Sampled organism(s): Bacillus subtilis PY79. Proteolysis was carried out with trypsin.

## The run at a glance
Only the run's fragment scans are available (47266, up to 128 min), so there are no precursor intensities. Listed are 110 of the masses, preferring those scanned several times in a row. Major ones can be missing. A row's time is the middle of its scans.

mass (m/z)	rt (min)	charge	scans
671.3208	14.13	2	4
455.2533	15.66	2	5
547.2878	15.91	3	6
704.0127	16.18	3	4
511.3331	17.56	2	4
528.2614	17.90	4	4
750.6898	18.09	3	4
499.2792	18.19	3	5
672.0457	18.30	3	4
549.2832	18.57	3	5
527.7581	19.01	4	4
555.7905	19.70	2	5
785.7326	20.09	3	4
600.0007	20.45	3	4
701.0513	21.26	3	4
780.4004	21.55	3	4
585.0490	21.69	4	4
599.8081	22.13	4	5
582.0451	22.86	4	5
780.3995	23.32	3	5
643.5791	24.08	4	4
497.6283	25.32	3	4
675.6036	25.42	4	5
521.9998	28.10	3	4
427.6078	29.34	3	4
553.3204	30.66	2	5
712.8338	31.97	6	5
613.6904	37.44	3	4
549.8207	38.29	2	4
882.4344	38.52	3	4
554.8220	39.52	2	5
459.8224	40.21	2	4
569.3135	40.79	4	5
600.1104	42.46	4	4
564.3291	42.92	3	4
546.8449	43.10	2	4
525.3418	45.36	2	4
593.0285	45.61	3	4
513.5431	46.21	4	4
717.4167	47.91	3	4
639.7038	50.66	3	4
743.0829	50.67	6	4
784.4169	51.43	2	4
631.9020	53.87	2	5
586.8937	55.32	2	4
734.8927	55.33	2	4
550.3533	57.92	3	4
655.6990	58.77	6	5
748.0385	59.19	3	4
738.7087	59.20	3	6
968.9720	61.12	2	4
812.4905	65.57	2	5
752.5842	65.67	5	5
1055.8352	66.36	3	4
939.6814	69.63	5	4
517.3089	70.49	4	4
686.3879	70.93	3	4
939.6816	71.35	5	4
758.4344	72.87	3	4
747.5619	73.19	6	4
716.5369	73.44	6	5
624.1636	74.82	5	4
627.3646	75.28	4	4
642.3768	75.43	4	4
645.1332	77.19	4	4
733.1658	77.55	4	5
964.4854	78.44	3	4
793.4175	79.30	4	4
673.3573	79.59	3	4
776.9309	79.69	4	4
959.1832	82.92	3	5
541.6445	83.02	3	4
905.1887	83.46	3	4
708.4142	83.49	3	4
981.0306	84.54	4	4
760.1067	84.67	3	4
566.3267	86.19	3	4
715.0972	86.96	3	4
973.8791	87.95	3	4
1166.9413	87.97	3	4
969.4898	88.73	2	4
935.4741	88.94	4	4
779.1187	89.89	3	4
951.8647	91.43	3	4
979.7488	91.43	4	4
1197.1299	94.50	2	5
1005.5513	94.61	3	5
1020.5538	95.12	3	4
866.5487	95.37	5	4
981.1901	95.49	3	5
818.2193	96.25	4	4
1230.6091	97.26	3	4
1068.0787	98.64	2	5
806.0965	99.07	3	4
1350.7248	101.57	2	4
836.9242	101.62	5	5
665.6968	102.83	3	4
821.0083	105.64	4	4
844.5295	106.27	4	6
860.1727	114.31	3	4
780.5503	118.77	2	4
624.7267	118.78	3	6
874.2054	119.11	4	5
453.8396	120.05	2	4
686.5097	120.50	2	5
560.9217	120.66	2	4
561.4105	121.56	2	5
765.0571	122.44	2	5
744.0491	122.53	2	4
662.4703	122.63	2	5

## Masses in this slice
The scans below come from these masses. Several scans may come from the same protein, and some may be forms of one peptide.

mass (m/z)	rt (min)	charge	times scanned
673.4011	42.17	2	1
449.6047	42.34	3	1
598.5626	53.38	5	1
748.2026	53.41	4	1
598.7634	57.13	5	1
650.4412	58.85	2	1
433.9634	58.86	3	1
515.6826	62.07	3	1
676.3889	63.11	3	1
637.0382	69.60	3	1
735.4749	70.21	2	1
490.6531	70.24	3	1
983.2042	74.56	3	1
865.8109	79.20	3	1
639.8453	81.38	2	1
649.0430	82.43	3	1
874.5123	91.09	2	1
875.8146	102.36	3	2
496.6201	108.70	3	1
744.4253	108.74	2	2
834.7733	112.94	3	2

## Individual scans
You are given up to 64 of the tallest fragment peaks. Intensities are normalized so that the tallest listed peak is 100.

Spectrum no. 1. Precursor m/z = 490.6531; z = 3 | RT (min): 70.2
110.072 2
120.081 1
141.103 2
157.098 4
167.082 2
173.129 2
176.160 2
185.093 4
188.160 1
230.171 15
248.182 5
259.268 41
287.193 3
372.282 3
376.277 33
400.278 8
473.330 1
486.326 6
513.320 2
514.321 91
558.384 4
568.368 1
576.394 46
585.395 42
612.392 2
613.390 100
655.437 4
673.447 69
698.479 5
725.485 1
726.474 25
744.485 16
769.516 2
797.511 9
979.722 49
Matched peaks: 376.277 (y1 +K(tmt)), 576.394 (y3 +SL), 673.447 (y4 +P), 744.485 (y5 +A), 287.193 (b1 +(tmt)-G), 400.278 (b2 +L), 514.321 (b3 +N), 613.390 (b4 +V), 726.474 (b5 +I), 797.511 (b6 +A), 558.384 (y3-H2O), 655.437 (y4-H2O), 372.282 (a2), 486.326 (a3), 585.395 (a4), 698.479 (a5), 769.516 (a6), 157.098 (int PS-CO), 167.082 (int PS-H2O), 185.093 (int PS), 230.171 (tag ion)
First choice: (tmt)-GLNVIAPSLK(tmt)
Reliability: 0.99
Could also be: none
From: Phospholipase YtpA (ytpA, O34705)

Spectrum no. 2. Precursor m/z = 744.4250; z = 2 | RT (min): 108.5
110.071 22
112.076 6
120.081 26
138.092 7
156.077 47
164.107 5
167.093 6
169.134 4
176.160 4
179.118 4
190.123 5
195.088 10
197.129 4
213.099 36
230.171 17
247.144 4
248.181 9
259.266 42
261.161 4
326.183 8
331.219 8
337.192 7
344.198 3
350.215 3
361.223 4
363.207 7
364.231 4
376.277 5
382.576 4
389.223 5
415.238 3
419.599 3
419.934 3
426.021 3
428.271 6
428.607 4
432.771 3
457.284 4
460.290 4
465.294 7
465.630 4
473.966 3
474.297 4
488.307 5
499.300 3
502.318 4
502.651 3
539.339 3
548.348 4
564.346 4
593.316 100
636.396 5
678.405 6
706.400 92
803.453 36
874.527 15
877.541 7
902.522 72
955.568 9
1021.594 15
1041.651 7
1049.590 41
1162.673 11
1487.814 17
Matched peaks: 156.077 (y1 +H), 213.099 (y2 +G), 326.183 (y3 +L), 331.219 (b1 +(tmt)-T), 593.316 (b3 +FD), 706.400 (b4 +L), 803.453 (b5 +P), 902.522 (b6 +V), 1049.590 (b7 +F), 1162.673 (b8 +L), 195.088 (y2-H2O), 678.405 (a4), 874.527 (a6), 1021.594 (a7), 169.134 (int PV-CO), 197.129 (int PV), 247.144 (int VF), 261.161 (int FL), 344.198 (int PVF), 457.284 (int LPVF), 110.071 (Imm-H), 120.081 (Imm-F), 230.171 (tag ion)
First choice: (tmt)-TFDLPVFLLGH
Reliability: 0.99
Could also be: none
From: Phospholipase YtpA (ytpA, O34705)

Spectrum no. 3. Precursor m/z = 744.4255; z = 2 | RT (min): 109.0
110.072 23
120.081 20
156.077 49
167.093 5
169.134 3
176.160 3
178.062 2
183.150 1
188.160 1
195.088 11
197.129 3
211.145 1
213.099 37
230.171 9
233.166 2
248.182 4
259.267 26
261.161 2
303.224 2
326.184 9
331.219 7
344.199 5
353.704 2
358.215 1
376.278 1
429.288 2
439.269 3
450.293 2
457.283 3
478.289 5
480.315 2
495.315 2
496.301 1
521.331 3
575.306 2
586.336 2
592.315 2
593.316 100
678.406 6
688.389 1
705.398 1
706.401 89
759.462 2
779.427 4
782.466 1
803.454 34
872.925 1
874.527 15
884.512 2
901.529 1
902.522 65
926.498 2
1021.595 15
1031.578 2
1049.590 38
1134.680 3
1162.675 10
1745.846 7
Same precursor as scan 2. Recurring here: scan 2's b4, b5, b6, b7, b8, y1, y2 and y3.
Matched peaks: 156.077 (y1 +H), 213.099 (y2 +G), 326.184 (y3 +L), 439.269 (y4 +L), 586.336 (y5 +F), 782.466 (y7 +PV), 331.219 (b1 +(tmt)-T), 478.289 (b2 +F), 593.316 (b3 +D), 706.401 (b4 +L), 803.454 (b5 +P), 902.522 (b6 +V), 1049.590 (b7 +F), 1162.675 (b8 +L), 195.088 (y2-H2O), 575.306 (b3-H2O), 688.389 (b4-H2O), 884.512 (b6-H2O), 1031.578 (b7-H2O), 303.224 (a1), 450.293 (a2), 678.406 (a4), 874.527 (a6), 1021.595 (a7), 1134.680 (a8), 169.134 (int PV-CO), 183.150 (int LP-CO), 197.129 (int PV), 211.145 (int LP), 233.166 (int FL-CO), 261.161 (int FL), 344.199 (int PVF), 457.283 (int LPVF), 110.072 (Imm-H), 120.081 (Imm-F), 230.171 (tag ion)
First choice: (tmt)-TFDLPVFLLGH
Reliability: 0.99
Could also be: none
From: Phospholipase YtpA (ytpA, O34705)

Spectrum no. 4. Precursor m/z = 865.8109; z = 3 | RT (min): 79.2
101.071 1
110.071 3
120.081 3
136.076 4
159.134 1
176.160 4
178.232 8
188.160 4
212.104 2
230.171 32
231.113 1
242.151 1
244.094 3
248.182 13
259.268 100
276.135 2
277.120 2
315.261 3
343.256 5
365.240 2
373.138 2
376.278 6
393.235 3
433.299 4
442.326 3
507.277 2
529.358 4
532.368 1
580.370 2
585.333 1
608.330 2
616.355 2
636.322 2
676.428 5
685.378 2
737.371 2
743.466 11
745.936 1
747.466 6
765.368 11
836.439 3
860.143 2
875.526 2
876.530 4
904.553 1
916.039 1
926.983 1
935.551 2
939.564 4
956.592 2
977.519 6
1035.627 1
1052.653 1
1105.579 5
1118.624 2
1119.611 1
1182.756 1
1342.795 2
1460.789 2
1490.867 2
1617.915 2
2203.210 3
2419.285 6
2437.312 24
Matched peaks: 376.278 (y1 +K(tmt)), 433.299 (y2 +G), 532.368 (y3 +V), 743.466 (y5 +PN), 956.592 (y7 +GR), 1182.756 (y9 +LI), 1342.795 (y10 +C(cam)), 1617.915 (y12 +QF), 393.235 (b1 +(tmt)-Y), 507.277 (b2 +N), 636.322 (b3 +E), 765.368 (b4 +E), 977.519 (b6 +VI), 1105.579 (b7 +Q), 939.564 (y7-NH3), 1052.653 (y8-NH3), 365.240 (a1), 608.330 (a3), 737.371 (a4), 373.138 (int NEE), 101.071 (Imm-Q), 120.081 (Imm-F), 136.076 (Imm-Y), 230.171 (tag ion)
First choice: (tmt)-YNEEVIQFC(cam)LIGRPNVGK(tmt) isolated at M+1
Reliability: 0.99
Could also be: none
From: GTPase Der (der, P50743)

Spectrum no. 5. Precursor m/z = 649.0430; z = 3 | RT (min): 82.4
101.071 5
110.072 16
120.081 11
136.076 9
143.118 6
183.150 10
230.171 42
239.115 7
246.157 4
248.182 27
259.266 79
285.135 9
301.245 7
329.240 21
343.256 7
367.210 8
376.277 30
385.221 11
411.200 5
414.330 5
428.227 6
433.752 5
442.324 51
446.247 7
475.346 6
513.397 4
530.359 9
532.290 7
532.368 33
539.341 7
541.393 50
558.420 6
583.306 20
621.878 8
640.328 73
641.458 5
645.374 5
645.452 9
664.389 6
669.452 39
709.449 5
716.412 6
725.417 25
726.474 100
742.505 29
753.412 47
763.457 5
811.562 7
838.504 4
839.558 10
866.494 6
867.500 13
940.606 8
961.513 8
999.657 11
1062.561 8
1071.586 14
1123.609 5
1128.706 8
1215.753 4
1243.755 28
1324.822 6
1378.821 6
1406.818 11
Matched peaks: none made
First choice: no reliable match
Some peaks fit a peptide that may have been co-isolated: (tmt)-SEHGLLFGMPIGVK(tmt) (3+), giving 376.277 (y1), 446.247 (b2), 475.346 (y2), 532.368 (y3), 583.306 (b3), 640.328 (b4), 645.452 (y4), 742.505 (y5), 753.412 (b5), 866.494 (b6)

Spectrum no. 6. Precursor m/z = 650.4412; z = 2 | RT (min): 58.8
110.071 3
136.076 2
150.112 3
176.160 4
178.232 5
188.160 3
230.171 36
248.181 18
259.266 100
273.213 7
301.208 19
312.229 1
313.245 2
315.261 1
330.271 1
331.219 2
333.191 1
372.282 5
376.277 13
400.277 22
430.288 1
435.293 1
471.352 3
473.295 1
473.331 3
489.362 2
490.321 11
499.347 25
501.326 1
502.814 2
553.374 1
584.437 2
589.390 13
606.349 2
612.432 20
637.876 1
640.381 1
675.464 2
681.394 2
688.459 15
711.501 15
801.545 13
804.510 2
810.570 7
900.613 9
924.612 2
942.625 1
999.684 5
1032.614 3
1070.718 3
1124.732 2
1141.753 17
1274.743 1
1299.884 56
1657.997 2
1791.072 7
Matched peaks: 376.277 (y1 +K(tmt)), 490.321 (y2 +N), 589.390 (y3 +V), 688.459 (y4 +V), 801.545 (y5 +I), 900.613 (y6 +V), 999.684 (y7 +V), 301.208 (b1 +(tmt)-A), 400.277 (b2 +V), 499.347 (b3 +V), 612.432 (b4 +I), 711.501 (b5 +V), 810.570 (b6 +V), 924.612 (b7 +N), 473.295 (y2-NH3), 273.213 (a1), 372.282 (a2), 471.352 (a3), 584.437 (a4), 1299.884 (precursor), 312.229 (int VVI), 230.171 (tag ion)
First choice: (tmt)-AVVIVVNK(tmt)
Reliability: 0.99
Could also be: none
From: GTPase Der (der, P50743)

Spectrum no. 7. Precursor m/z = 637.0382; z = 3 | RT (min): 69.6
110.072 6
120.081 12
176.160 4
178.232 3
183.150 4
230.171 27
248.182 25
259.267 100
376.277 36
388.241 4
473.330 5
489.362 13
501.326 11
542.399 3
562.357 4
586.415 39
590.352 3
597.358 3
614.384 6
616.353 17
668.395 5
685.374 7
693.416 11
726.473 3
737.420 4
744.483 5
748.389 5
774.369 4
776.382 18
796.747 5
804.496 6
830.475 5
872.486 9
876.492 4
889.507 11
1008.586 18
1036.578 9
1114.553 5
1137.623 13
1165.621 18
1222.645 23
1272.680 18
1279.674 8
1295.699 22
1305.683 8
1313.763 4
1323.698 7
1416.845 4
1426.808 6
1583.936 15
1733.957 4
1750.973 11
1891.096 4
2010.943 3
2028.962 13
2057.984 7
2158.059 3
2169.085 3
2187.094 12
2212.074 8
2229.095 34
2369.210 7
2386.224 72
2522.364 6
Matched peaks: 376.277 (y1 +K(tmt)), 489.362 (y2 +I), 586.415 (y3 +P), 744.483 (y5 +GT), 614.384 (b3 +(tmt)-IRD), 889.507 (b6 +AFG), 1036.578 (b7 +F), 1165.621 (b8 +E), 1222.645 (b9 +G), 1323.698 (b10 +T), 726.473 (y5-H2O), 597.358 (b3-NH3), 668.395 (b4-NH3), 872.486 (b6-NH3), 1305.683 (b10-H2O), 1008.586 (a7), 1137.623 (a8), 1295.699 (a10), 120.081 (Imm-F), 230.171 (tag ion)
First choice: (tmt)-IRDAFGFEGTPIK(tmt)
Reliability: 0.99
Could also be: none
From: GTPase Der (der, P50743)

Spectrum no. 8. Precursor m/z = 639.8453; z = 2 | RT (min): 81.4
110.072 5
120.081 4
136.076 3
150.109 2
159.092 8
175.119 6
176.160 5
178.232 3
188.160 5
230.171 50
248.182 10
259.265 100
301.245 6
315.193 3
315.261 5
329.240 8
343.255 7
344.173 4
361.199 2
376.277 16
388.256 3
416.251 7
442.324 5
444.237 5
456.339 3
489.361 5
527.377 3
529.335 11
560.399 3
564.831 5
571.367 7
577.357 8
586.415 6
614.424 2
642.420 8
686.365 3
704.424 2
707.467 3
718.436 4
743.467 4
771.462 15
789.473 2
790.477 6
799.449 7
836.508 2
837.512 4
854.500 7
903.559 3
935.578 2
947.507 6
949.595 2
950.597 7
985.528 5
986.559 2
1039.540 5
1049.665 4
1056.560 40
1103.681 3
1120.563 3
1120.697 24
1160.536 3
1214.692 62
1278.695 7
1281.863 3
Matched peaks: 175.119 (y1 +R), 361.199 (y2 +W), 416.251 (b1 +(tmt)-W), 529.335 (b2 +L), 642.420 (b3 +I), 771.462 (b4 +E), 344.173 (y2-NH3), 444.237 (y3-CH4SO), 686.365 (y5-CH4SO), 799.449 (y6-CH4SO), 854.500 (b5-CH4SO), 388.256 (a1), 614.424 (a3), 743.467 (a4), 1278.695 (precursor), 159.092 (Imm-W), 230.171 (tag ion)
First choice: (tmt)-WLIEM(ox)WR
Reliability: 0.90
Could also be: none
From: Phospholipase YtpA (ytpA, O34705)
Apparently also in the isolation window: (tmt)-VLEFALK(tmt) (2+), giving 376.277 (y1), 442.324 (b2), 489.361 (y2), 560.399 (y3), 571.367 (b3), 707.467 (y4), 718.436 (b4), 789.473 (b5), 836.508 (y5), 949.595 (y6)

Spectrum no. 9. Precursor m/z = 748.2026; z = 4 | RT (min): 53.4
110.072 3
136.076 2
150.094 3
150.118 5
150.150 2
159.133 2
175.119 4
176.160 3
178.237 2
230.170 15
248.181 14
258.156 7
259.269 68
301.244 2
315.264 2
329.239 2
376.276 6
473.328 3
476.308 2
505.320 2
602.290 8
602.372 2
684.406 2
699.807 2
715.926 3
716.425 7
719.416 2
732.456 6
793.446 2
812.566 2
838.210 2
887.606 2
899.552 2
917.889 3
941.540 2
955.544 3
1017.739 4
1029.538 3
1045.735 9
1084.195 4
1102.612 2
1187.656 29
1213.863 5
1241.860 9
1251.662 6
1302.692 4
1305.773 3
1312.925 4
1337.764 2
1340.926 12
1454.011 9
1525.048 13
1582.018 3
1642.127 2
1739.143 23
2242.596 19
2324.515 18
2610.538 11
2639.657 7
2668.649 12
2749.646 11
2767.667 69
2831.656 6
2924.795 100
Matched peaks: 175.119 (y1 +R), 1251.662 (y8), 1045.735 (b3 +(tmt)-TK(tmt)K(tmt)), 1241.860 (b5 +PV), 1340.926 (b6 +V), 1454.011 (b7 +L), 1525.048 (b8 +A), 812.566 (b9^2 +V), 1739.143 (b10 +N(deam)), 2324.515 (b13 +K(tmt)LD), 2668.649 (b16 +NTE), 258.156 (y2-CH4SO), 602.290 (y5-CH4SO), 1187.656 (y8-CH4SO), 1302.692 (y9-CH4SO), 1017.739 (a3), 1213.863 (a5), 1312.925 (a6), 230.170 (tag ion)
First choice: (tmt)-TK(tmt)K(tmt)PVVLAVN(deam)K(tmt)LDNTEM(ox)R
Reliability: 0.95
Could also be: none
From: GTPase Der (der, P50743)

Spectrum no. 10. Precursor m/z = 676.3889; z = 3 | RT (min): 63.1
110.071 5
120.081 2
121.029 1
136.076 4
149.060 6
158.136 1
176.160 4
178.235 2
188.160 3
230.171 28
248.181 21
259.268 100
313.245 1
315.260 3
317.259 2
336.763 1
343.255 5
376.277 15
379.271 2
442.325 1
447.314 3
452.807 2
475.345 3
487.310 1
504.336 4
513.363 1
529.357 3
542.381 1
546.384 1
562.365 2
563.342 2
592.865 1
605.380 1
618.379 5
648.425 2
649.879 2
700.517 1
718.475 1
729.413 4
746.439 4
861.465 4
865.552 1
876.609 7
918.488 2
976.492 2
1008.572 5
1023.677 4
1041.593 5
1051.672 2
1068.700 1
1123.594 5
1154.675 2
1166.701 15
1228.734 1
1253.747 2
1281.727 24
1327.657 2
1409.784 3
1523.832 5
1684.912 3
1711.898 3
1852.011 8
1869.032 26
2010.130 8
Matched peaks: 376.277 (y1 +K(tmt)), 504.336 (y2 +Q), 618.379 (y3 +N), 746.439 (y4 +Q), 861.465 (y5 +D), 976.492 (y6 +D), 1327.657 (y9 +GFF), 1684.912 (y10 +K(tmt)), 343.255 (b1 +(tmt)-L), 700.517 (b2 +K(tmt)), 379.271 (b3^2 +G), 452.807 (b4^2 +F), 1051.672 (b5 +F), 1166.701 (b6 +D), 1281.727 (b7 +D), 1409.784 (b8 +Q), 1523.832 (b9 +N), 487.310 (y2-NH3), 729.413 (y4-NH3), 315.260 (a1), 1023.677 (a5), 120.081 (Imm-F), 230.171 (tag ion)
First choice: (tmt)-LK(tmt)GFFDDQNQK(tmt)
Reliability: 0.99
Could also be: none
From: Putative antitoxin YutD (yutD, O32127)
Apparently also in the isolation window: (tmt)-TRPQTVEIVNIAVK(tmt) (3+), giving 475.345 (y2), 546.384 (y3), 1041.593 (b7), 1154.675 (b8), 1253.747 (b9)

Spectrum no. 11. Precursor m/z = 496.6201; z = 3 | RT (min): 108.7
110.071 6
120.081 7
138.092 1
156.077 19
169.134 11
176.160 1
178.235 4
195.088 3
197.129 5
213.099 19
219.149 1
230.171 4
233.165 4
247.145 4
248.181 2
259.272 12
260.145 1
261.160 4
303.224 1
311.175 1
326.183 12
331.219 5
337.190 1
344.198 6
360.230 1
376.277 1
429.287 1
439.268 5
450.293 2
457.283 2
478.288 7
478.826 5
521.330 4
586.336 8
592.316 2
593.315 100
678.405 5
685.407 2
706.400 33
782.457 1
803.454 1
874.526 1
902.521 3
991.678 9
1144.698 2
Same neutral mass as scan 3, at another charge and at about the same time. Shared peaks include scan 3's b5, b6, y1, y2, y3, y4, y5 and y7.
Matched peaks: 156.077 (y1 +H), 213.099 (y2 +G), 326.183 (y3 +L), 439.268 (y4 +L), 586.336 (y5 +F), 685.407 (y6 +V), 782.457 (y7 +P), 331.219 (b1 +(tmt)-T), 478.288 (b2 +F), 593.315 (b3 +D), 706.400 (b4 +L), 803.454 (b5 +P), 902.521 (b6 +V), 195.088 (y2-H2O), 303.224 (a1), 450.293 (a2), 678.405 (a4), 874.526 (a6), 169.134 (int PV-CO), 197.129 (int PV), 219.149 (int VF-CO), 233.165 (int FL-CO), 247.145 (int VF), 261.160 (int FL), 344.198 (int PVF), 360.230 (int VFL), 457.283 (int LPVF), 110.071 (Imm-H), 120.081 (Imm-F), 230.171 (tag ion)
First choice: (tmt)-TFDLPVFLLGH
Reliability: 0.99
Could also be: none
From: Phospholipase YtpA (ytpA, O34705)

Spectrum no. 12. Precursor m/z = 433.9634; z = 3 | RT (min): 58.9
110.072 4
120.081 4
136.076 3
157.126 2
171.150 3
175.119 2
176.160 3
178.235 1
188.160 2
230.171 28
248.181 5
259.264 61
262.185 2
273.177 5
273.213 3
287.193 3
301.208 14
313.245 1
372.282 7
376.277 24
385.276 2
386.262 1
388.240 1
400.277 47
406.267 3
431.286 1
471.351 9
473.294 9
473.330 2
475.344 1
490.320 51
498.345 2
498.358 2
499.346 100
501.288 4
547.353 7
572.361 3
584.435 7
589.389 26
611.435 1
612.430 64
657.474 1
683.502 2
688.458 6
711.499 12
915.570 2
The same neutral mass as scan 6, at another charge and at about the same time. The peaks in common include scan 6's b2, b3, b4, b5, y1, y2, y3 and y4.
Matched peaks: 376.277 (y1 +K(tmt)), 490.320 (y2 +N), 589.389 (y3 +V), 688.458 (y4 +V), 301.208 (b1 +(tmt)-A), 400.277 (b2 +V), 499.346 (b3 +V), 612.430 (b4 +I), 711.499 (b5 +V), 473.294 (y2-NH3), 572.361 (y3-NH3), 273.213 (a1), 372.282 (a2), 471.351 (a3), 584.435 (a4), 683.502 (a5), 230.171 (tag ion)
First choice: (tmt)-AVVIVVNK(tmt)
Reliability: 0.99
Could also be: none
From: GTPase Der (der, P50743)

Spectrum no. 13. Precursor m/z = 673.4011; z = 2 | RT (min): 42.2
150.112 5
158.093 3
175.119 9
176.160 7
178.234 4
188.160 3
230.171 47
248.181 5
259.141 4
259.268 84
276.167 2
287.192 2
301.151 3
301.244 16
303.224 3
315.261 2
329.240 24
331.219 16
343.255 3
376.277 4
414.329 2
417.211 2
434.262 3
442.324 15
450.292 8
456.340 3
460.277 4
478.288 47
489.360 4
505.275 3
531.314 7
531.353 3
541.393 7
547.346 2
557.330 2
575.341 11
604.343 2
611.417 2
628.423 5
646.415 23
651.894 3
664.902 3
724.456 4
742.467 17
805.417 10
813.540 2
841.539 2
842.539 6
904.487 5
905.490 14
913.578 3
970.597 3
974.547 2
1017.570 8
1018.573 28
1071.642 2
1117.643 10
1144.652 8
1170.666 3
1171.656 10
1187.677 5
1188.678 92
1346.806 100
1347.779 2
Matched peaks: 175.119 (y1 +R), 276.167 (y2 +T), 505.275 (y5 +AGT), 604.343 (y6 +V), 805.417 (y8 +SN), 904.487 (y9 +V), 1017.570 (y10 +I), 329.240 (b1 +(tmt)-V), 442.324 (b2 +I), 541.393 (b3 +V), 628.423 (b4 +S), 742.467 (b5 +N), 841.539 (b6 +V), 158.093 (y1-NH3), 259.141 (y2-NH3), 417.211 (y4-NH3), 724.456 (b5-H2O), 301.244 (a1), 414.329 (a2), 813.540 (a6), 230.171 (tag ion)
First choice: (tmt)-VIVSNVAGTTR
Reliability: 0.99
Could also be: none
From: GTPase Der (der, P50743)

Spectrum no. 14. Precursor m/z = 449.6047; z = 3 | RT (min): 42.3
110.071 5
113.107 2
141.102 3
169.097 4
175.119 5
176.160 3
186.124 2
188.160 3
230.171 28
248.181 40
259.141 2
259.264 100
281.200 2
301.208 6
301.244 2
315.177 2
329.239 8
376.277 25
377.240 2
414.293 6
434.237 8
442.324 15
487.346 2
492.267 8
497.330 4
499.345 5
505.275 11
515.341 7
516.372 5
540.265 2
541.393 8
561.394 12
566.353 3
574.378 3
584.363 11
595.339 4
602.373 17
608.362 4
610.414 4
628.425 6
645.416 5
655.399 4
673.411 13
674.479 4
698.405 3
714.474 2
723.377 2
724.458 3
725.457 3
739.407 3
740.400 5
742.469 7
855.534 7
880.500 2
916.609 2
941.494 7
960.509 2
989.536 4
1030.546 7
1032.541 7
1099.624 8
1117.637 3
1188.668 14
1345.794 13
Matched peaks: 175.119 (y1 +R), 434.237 (y4 +GTT), 505.275 (y5 +A), 329.239 (b1 +(tmt)-V), 442.324 (b2 +I), 541.393 (b3 +V), 628.425 (b4 +S), 742.469 (b5 +N), 259.141 (y2-NH3), 610.414 (b4-H2O), 724.458 (b5-H2O), 301.244 (a1), 714.474 (a5), 673.411 (precursor^2), 230.171 (tag ion), 725.457 (b5-H2O M+1)
First choice: (tmt)-VIVSNVAGTTR isolated at M+1
Reliability: 0.99
Could also be: none
From: GTPase Der (der, P50743)

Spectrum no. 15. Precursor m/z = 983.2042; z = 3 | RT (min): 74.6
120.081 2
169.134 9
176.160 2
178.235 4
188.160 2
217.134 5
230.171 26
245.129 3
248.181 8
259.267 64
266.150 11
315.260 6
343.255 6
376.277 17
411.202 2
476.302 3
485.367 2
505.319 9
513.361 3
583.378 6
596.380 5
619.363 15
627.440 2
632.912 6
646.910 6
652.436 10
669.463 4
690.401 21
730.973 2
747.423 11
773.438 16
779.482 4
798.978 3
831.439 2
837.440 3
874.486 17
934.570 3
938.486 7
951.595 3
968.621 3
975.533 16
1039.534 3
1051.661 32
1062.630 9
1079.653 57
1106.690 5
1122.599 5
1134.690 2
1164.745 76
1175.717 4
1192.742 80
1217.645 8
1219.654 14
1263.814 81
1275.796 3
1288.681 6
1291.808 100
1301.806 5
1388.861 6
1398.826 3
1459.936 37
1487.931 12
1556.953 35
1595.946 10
Matched peaks: none made
First choice: unassigned

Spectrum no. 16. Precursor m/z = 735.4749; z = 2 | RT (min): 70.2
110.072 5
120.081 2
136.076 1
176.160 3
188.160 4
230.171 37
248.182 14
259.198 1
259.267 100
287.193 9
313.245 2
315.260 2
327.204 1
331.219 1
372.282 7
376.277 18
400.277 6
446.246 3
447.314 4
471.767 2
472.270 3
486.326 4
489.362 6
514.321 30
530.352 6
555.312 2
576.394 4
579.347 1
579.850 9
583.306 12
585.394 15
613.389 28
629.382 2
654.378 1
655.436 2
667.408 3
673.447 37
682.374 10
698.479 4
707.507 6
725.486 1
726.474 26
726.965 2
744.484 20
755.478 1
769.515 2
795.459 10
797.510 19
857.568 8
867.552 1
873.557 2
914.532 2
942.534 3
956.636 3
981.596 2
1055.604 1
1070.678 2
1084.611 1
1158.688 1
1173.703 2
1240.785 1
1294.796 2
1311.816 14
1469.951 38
Same neutral mass as scan 1, in a different charge state and at about the same time. Shared peaks include that scan's b3, b4, b5, b6, y1, y3, y4 and y5.
Matched peaks: 376.277 (y1 +K(tmt)), 489.362 (y2 +L), 576.394 (y3 +S), 673.447 (y4 +P), 744.484 (y5 +A), 857.568 (y6 +I), 956.636 (y7 +V), 1070.678 (y8 +N), 287.193 (b1 +(tmt)-G), 400.277 (b2 +L), 514.321 (b3 +N), 613.389 (b4 +V), 726.474 (b5 +I), 797.510 (b6 +A), 981.596 (b8 +PS), 655.436 (y4-H2O), 259.198 (a1), 372.282 (a2), 486.326 (a3), 585.394 (a4), 698.479 (a5), 769.515 (a6), 726.965 (precursor-NH3^2), 1469.951 (precursor), 327.204 (int LNV), 230.171 (tag ion)
First choice: (tmt)-GLNVIAPSLK(tmt)
Reliability: 0.99
Could also be: none
From: Phospholipase YtpA (ytpA, O34705)

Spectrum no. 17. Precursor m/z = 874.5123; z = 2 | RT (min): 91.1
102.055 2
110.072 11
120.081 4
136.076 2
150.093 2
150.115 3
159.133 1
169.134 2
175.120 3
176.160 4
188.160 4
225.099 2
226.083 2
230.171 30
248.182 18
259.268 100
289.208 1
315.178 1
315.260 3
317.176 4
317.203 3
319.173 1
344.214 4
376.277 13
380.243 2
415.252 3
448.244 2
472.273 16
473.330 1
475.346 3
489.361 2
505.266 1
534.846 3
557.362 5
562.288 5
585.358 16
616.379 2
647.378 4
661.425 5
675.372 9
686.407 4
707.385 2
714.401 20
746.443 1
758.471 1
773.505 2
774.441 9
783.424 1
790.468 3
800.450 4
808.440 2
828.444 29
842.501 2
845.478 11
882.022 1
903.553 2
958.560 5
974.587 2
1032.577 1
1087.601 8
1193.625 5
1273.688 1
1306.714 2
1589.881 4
Matched peaks: 376.277 (y1 +K(tmt)), 475.346 (y2 +V), 661.425 (y3 +W), 790.468 (y4 +E), 903.553 (y5 +I), 974.587 (y6 +A), 317.203 (b1 +(tmt)-S), 448.244 (b2 +M), 505.266 (b3 +G), 562.288 (b4 +G), 675.372 (b5 +L), 774.441 (b6 +V), 845.478 (b7 +A), 958.560 (b8 +I), 1087.601 (b9 +E), 1273.688 (b10 +W), 585.358 (y8-NH3^2), 289.208 (a1), 647.378 (a5), 746.443 (a6), 102.055 (Imm-E), 230.171 (tag ion)
First choice: (tmt)-SMGGLVAIEWVK(tmt)
Reliability: 0.99
Could also be: none
From: Phospholipase YtpA (ytpA, O34705)

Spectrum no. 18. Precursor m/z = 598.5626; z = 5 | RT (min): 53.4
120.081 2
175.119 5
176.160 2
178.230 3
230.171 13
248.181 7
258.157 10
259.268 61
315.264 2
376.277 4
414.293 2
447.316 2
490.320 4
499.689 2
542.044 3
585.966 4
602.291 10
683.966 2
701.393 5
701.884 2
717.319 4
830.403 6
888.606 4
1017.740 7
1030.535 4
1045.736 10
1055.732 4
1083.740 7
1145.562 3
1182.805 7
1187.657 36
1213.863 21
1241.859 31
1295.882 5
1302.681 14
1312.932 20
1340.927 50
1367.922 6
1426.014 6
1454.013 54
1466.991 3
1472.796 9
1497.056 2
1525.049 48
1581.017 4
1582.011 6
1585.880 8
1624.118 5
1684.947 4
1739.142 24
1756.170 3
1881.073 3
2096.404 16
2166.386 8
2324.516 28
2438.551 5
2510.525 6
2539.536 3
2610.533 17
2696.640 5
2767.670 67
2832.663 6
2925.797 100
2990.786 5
Relative to scan 9, the neutral mass is about 1.00 Da lighter. The peaks in common include that scan's b3, b5, b6, b7, b8 and y1.
Matched peaks: 175.119 (y1 +R), 1045.736 (b3 +(tmt)-TK(tmt)K(tmt)), 1241.859 (b5 +PV), 1340.927 (b6 +V), 1454.013 (b7 +L), 1525.049 (b8 +A), 1624.118 (b9 +V), 542.044 (b9^3), 258.157 (y2-CH4SO), 602.291 (y5-CH4SO), 717.319 (y6-CH4SO), 830.403 (y7-CH4SO), 1187.657 (y8-CH4SO), 1017.740 (a3), 1213.863 (a5), 1312.932 (a6), 1426.014 (a7), 1497.056 (a8), 230.171 (tag ion)
First choice: (tmt)-TK(tmt)K(tmt)PVVLAVNK(tmt)LDNTEM(ox)R
Reliability: 0.90
Could also be: none
From: GTPase Der (der, P50743)

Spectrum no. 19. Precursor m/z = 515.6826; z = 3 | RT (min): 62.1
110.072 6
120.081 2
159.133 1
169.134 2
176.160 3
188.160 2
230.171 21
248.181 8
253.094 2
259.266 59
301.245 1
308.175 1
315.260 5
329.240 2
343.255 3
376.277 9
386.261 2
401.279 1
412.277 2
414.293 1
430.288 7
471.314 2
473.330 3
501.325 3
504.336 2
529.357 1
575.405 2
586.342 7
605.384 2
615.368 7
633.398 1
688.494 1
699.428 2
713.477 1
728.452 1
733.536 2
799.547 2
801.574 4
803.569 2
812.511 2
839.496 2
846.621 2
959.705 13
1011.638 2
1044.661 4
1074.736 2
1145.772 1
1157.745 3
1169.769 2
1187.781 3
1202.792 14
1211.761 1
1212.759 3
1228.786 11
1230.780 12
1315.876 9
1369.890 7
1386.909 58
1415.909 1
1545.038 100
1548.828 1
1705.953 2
Matched peaks: 376.277 (y1 +K(tmt)), 733.536 (y2 +K(tmt)), 846.621 (y3 +L), 959.705 (y4 +L), 1074.736 (y5 +D), 1145.772 (y6 +A), 1202.792 (y7 +G), 343.255 (b1 +(tmt)-I), 471.314 (b3 +GA), 586.342 (b4 +D), 699.428 (b5 +L), 812.511 (b6 +L), 1169.769 (b7 +K(tmt)), 529.357 (y5-NH3^2), 315.260 (a1), 1545.038 (precursor), 230.171 (tag ion)
First choice: (tmt)-IGADLLK(tmt)K(tmt)
Reliability: 0.99
Could also be: none
From: Probable D-serine dehydratase (dsdA, P54555)

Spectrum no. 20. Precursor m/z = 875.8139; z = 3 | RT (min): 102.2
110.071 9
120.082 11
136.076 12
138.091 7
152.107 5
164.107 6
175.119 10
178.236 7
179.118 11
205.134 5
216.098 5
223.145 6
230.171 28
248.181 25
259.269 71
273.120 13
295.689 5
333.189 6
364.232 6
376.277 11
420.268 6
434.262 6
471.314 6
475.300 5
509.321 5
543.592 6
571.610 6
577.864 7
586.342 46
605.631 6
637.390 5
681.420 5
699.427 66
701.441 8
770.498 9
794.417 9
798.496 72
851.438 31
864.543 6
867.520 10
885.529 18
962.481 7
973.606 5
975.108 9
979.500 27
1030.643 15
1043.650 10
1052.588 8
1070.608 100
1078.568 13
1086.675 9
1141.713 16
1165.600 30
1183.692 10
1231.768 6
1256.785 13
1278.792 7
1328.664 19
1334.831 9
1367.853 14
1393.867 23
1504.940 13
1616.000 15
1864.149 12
Matched peaks: 175.119 (y1 +R), 333.189 (y3 +AS), 794.417 (y8), 851.438 (y9 +G), 979.500 (y10 +Q), 1078.568 (y11 +V), 1165.600 (y12 +S), 1328.664 (y13 +Y), 471.314 (b3 +(tmt)-AIG), 586.342 (b4 +D), 699.427 (b5 +L), 798.496 (b6 +V), 885.529 (b7 +S), 1070.608 (b9 +QG), 1183.692 (b10 +L), 962.481 (y10-NH3), 681.420 (b5-H2O), 867.520 (b7-H2O), 1052.588 (b9-H2O), 770.498 (a6), 216.098 (int SQ), 273.120 (int SQG), 120.082 (Imm-F), 136.076 (Imm-Y), 230.171 (tag ion)
First choice: (tmt)-AIGDLVSQGLLYSVQGGGTFVASR isolated at M+1
Reliability: 0.99
Could also be: none
From: Arabinose metabolism transcriptional repressor (araR, P96711)

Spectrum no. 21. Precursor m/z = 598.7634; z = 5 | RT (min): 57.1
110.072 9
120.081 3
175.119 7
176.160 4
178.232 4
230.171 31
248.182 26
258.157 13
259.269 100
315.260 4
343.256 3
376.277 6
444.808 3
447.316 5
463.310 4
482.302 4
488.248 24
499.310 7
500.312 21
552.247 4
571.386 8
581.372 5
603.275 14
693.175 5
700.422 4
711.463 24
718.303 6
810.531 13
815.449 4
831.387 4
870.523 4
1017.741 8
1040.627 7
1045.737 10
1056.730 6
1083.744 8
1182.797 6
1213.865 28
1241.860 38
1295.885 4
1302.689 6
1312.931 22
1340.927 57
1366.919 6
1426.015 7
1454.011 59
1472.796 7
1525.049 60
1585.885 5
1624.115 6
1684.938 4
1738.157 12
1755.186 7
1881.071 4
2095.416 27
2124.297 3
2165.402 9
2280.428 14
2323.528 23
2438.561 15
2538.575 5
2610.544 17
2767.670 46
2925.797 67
The same neutral mass as scan 9, at another charge, but 4 min later. A modification may sit on another residue here, which would move the fragments between the two sites. Shared peaks include scan 9's b3, b5, b6, b7, b8 and y1.
Matched peaks: 175.119 (y1 +R), 552.247 (y4 +TEM(ox)), 1045.737 (b3 +(tmt)-TK(tmt)K(tmt)), 1241.860 (b5 +PV), 1340.927 (b6 +V), 1454.011 (b7 +L), 1525.049 (b8 +A), 1624.115 (b9 +V), 1738.157 (b10 +N), 2095.416 (b11 +K(tmt)), 2323.528 (b13 +LD), 2438.561 (b14 +N(deam)), 258.157 (y2-CH4SO), 488.248 (y4-CH4SO), 603.275 (y5-CH4SO), 718.303 (y6-CH4SO), 831.387 (y7-CH4SO), 1302.689 (y9-CH4SO), 1472.796 (y11-CH4SO), 1585.885 (y12-CH4SO), 1684.938 (y13-CH4SO), 1881.071 (y15-CH4SO), 1017.741 (a3), 1213.865 (a5), 1312.931 (a6), 1426.015 (a7), 700.422 (int NK(tmt)LD), 230.171 (tag ion)
First choice: (tmt)-TK(tmt)K(tmt)PVVLAVNK(tmt)LDN(deam)TEM(ox)R
Reliability: 0.55
Could also be: (tmt)-TK(tmt)K(tmt)PVVLAVN(deam)K(tmt)LDNTEM(ox)R (confidence 0.20); (tmt)-TK(tmt)K(tmt)PVVLAVNK(tmt)LDNTEM(ox)R isolated at M+1 (confidence 0.20)
From: GTPase Der (der, P50743)

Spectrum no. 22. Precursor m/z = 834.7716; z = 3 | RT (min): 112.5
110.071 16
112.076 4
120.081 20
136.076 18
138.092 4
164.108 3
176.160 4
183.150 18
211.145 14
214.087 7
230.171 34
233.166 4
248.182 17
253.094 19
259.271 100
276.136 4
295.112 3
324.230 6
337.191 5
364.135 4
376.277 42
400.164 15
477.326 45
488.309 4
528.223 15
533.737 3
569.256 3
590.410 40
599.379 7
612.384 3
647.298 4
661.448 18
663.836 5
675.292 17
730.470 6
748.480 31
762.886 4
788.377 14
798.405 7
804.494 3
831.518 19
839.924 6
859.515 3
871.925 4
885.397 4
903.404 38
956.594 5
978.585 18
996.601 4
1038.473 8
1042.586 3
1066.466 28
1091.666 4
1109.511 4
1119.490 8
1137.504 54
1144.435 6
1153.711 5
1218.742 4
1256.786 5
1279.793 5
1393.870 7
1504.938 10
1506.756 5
Matched peaks: 376.277 (y1 +K(tmt)), 477.326 (y2 +T), 590.410 (y3 +L), 661.448 (y4 +A), 748.480 (y5 +S), 1042.586 (y7 +FM(ox)), 253.094 (b2 +DH), 400.164 (b3 +F), 528.223 (b4 +Q), 675.292 (b5 +F), 788.377 (b6 +L), 903.404 (b7 +D), 1066.466 (b8 +Y), 533.737 (b8^2), 1137.504 (b9 +A), 569.256 (b9^2), 730.470 (y5-H2O), 831.518 (y6-CH4SO), 978.585 (y7-CH4SO), 1091.666 (y8-CH4SO), 885.397 (b7-H2O), 1119.490 (b9-H2O), 647.298 (a5), 1038.473 (a8), 1109.511 (a9), 183.150 (int PI-CO), 211.145 (int PI), 276.136 (int FQ), 295.112 (int FM(ox)), 324.230 (int PIL), 110.071 (Imm-H), 120.081 (Imm-F), 136.076 (Imm-Y), 230.171 (tag ion)
First choice: DHFQFLDYAPILFM(ox)SALTK(tmt)
Reliability: 0.99
Could also be: none
From: GTPase Der (der, P50743)

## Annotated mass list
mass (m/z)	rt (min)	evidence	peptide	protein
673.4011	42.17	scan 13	(tmt)-VIVSNVAGTTR	der
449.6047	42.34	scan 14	(tmt)-VIVSNVAGTTR isolated at M+1	der
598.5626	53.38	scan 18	(tmt)-TK(tmt)K(tmt)PVVLAVNK(tmt)LDNTEM(ox)R	der
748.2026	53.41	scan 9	(tmt)-TK(tmt)K(tmt)PVVLAVN(deam)K(tmt)LDNTEM(ox)R	der
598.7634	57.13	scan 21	(tmt)-TK(tmt)K(tmt)PVVLAVNK(tmt)LDN(deam)TEM(ox)R (uncertain)	der
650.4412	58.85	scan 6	(tmt)-AVVIVVNK(tmt)	der
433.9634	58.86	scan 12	(tmt)-AVVIVVNK(tmt)	der
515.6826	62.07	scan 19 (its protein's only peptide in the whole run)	(tmt)-IGADLLK(tmt)K(tmt)	dsdA (rests on one peptide)
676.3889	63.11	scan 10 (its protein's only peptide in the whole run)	(tmt)-LK(tmt)GFFDDQNQK(tmt)	yutD (rests on one peptide)
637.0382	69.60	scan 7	(tmt)-IRDAFGFEGTPIK(tmt)	der
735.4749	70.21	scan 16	(tmt)-GLNVIAPSLK(tmt)	ytpA
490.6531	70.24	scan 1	(tmt)-GLNVIAPSLK(tmt)	ytpA
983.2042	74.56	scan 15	unlabelled	-
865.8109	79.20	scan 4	(tmt)-YNEEVIQFC(cam)LIGRPNVGK(tmt) isolated at M+1	der
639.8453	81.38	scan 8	(tmt)-WLIEM(ox)WR	ytpA
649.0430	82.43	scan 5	unlabelled	-
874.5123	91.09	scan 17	(tmt)-SMGGLVAIEWVK(tmt)	ytpA
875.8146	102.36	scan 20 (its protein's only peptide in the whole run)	(tmt)-AIGDLVSQGLLYSVQGGGTFVASR isolated at M+1	araR (rests on one peptide)
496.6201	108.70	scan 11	(tmt)-TFDLPVFLLGH	ytpA
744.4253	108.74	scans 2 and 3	(tmt)-TFDLPVFLLGH	ytpA
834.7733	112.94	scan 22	DHFQFLDYAPILFM(ox)SALTK(tmt)	der

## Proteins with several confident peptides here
- Scans 1, 2, 3, 8, 11, 16 and 17: 4 peptides of Phospholipase YtpA (ytpA, O34705). These scans cover residues 28-34, 77-99 and 132-141 of its 259 residues.
- Scans 4, 6, 7, 9, 12, 13, 14, 18, 21 and 22: 6 peptides of GTPase Der (der, P50743). These scans cover residues 110-127, 171-188, 201-211, 288-295, 315-333 and 417-429 of its 436 residues.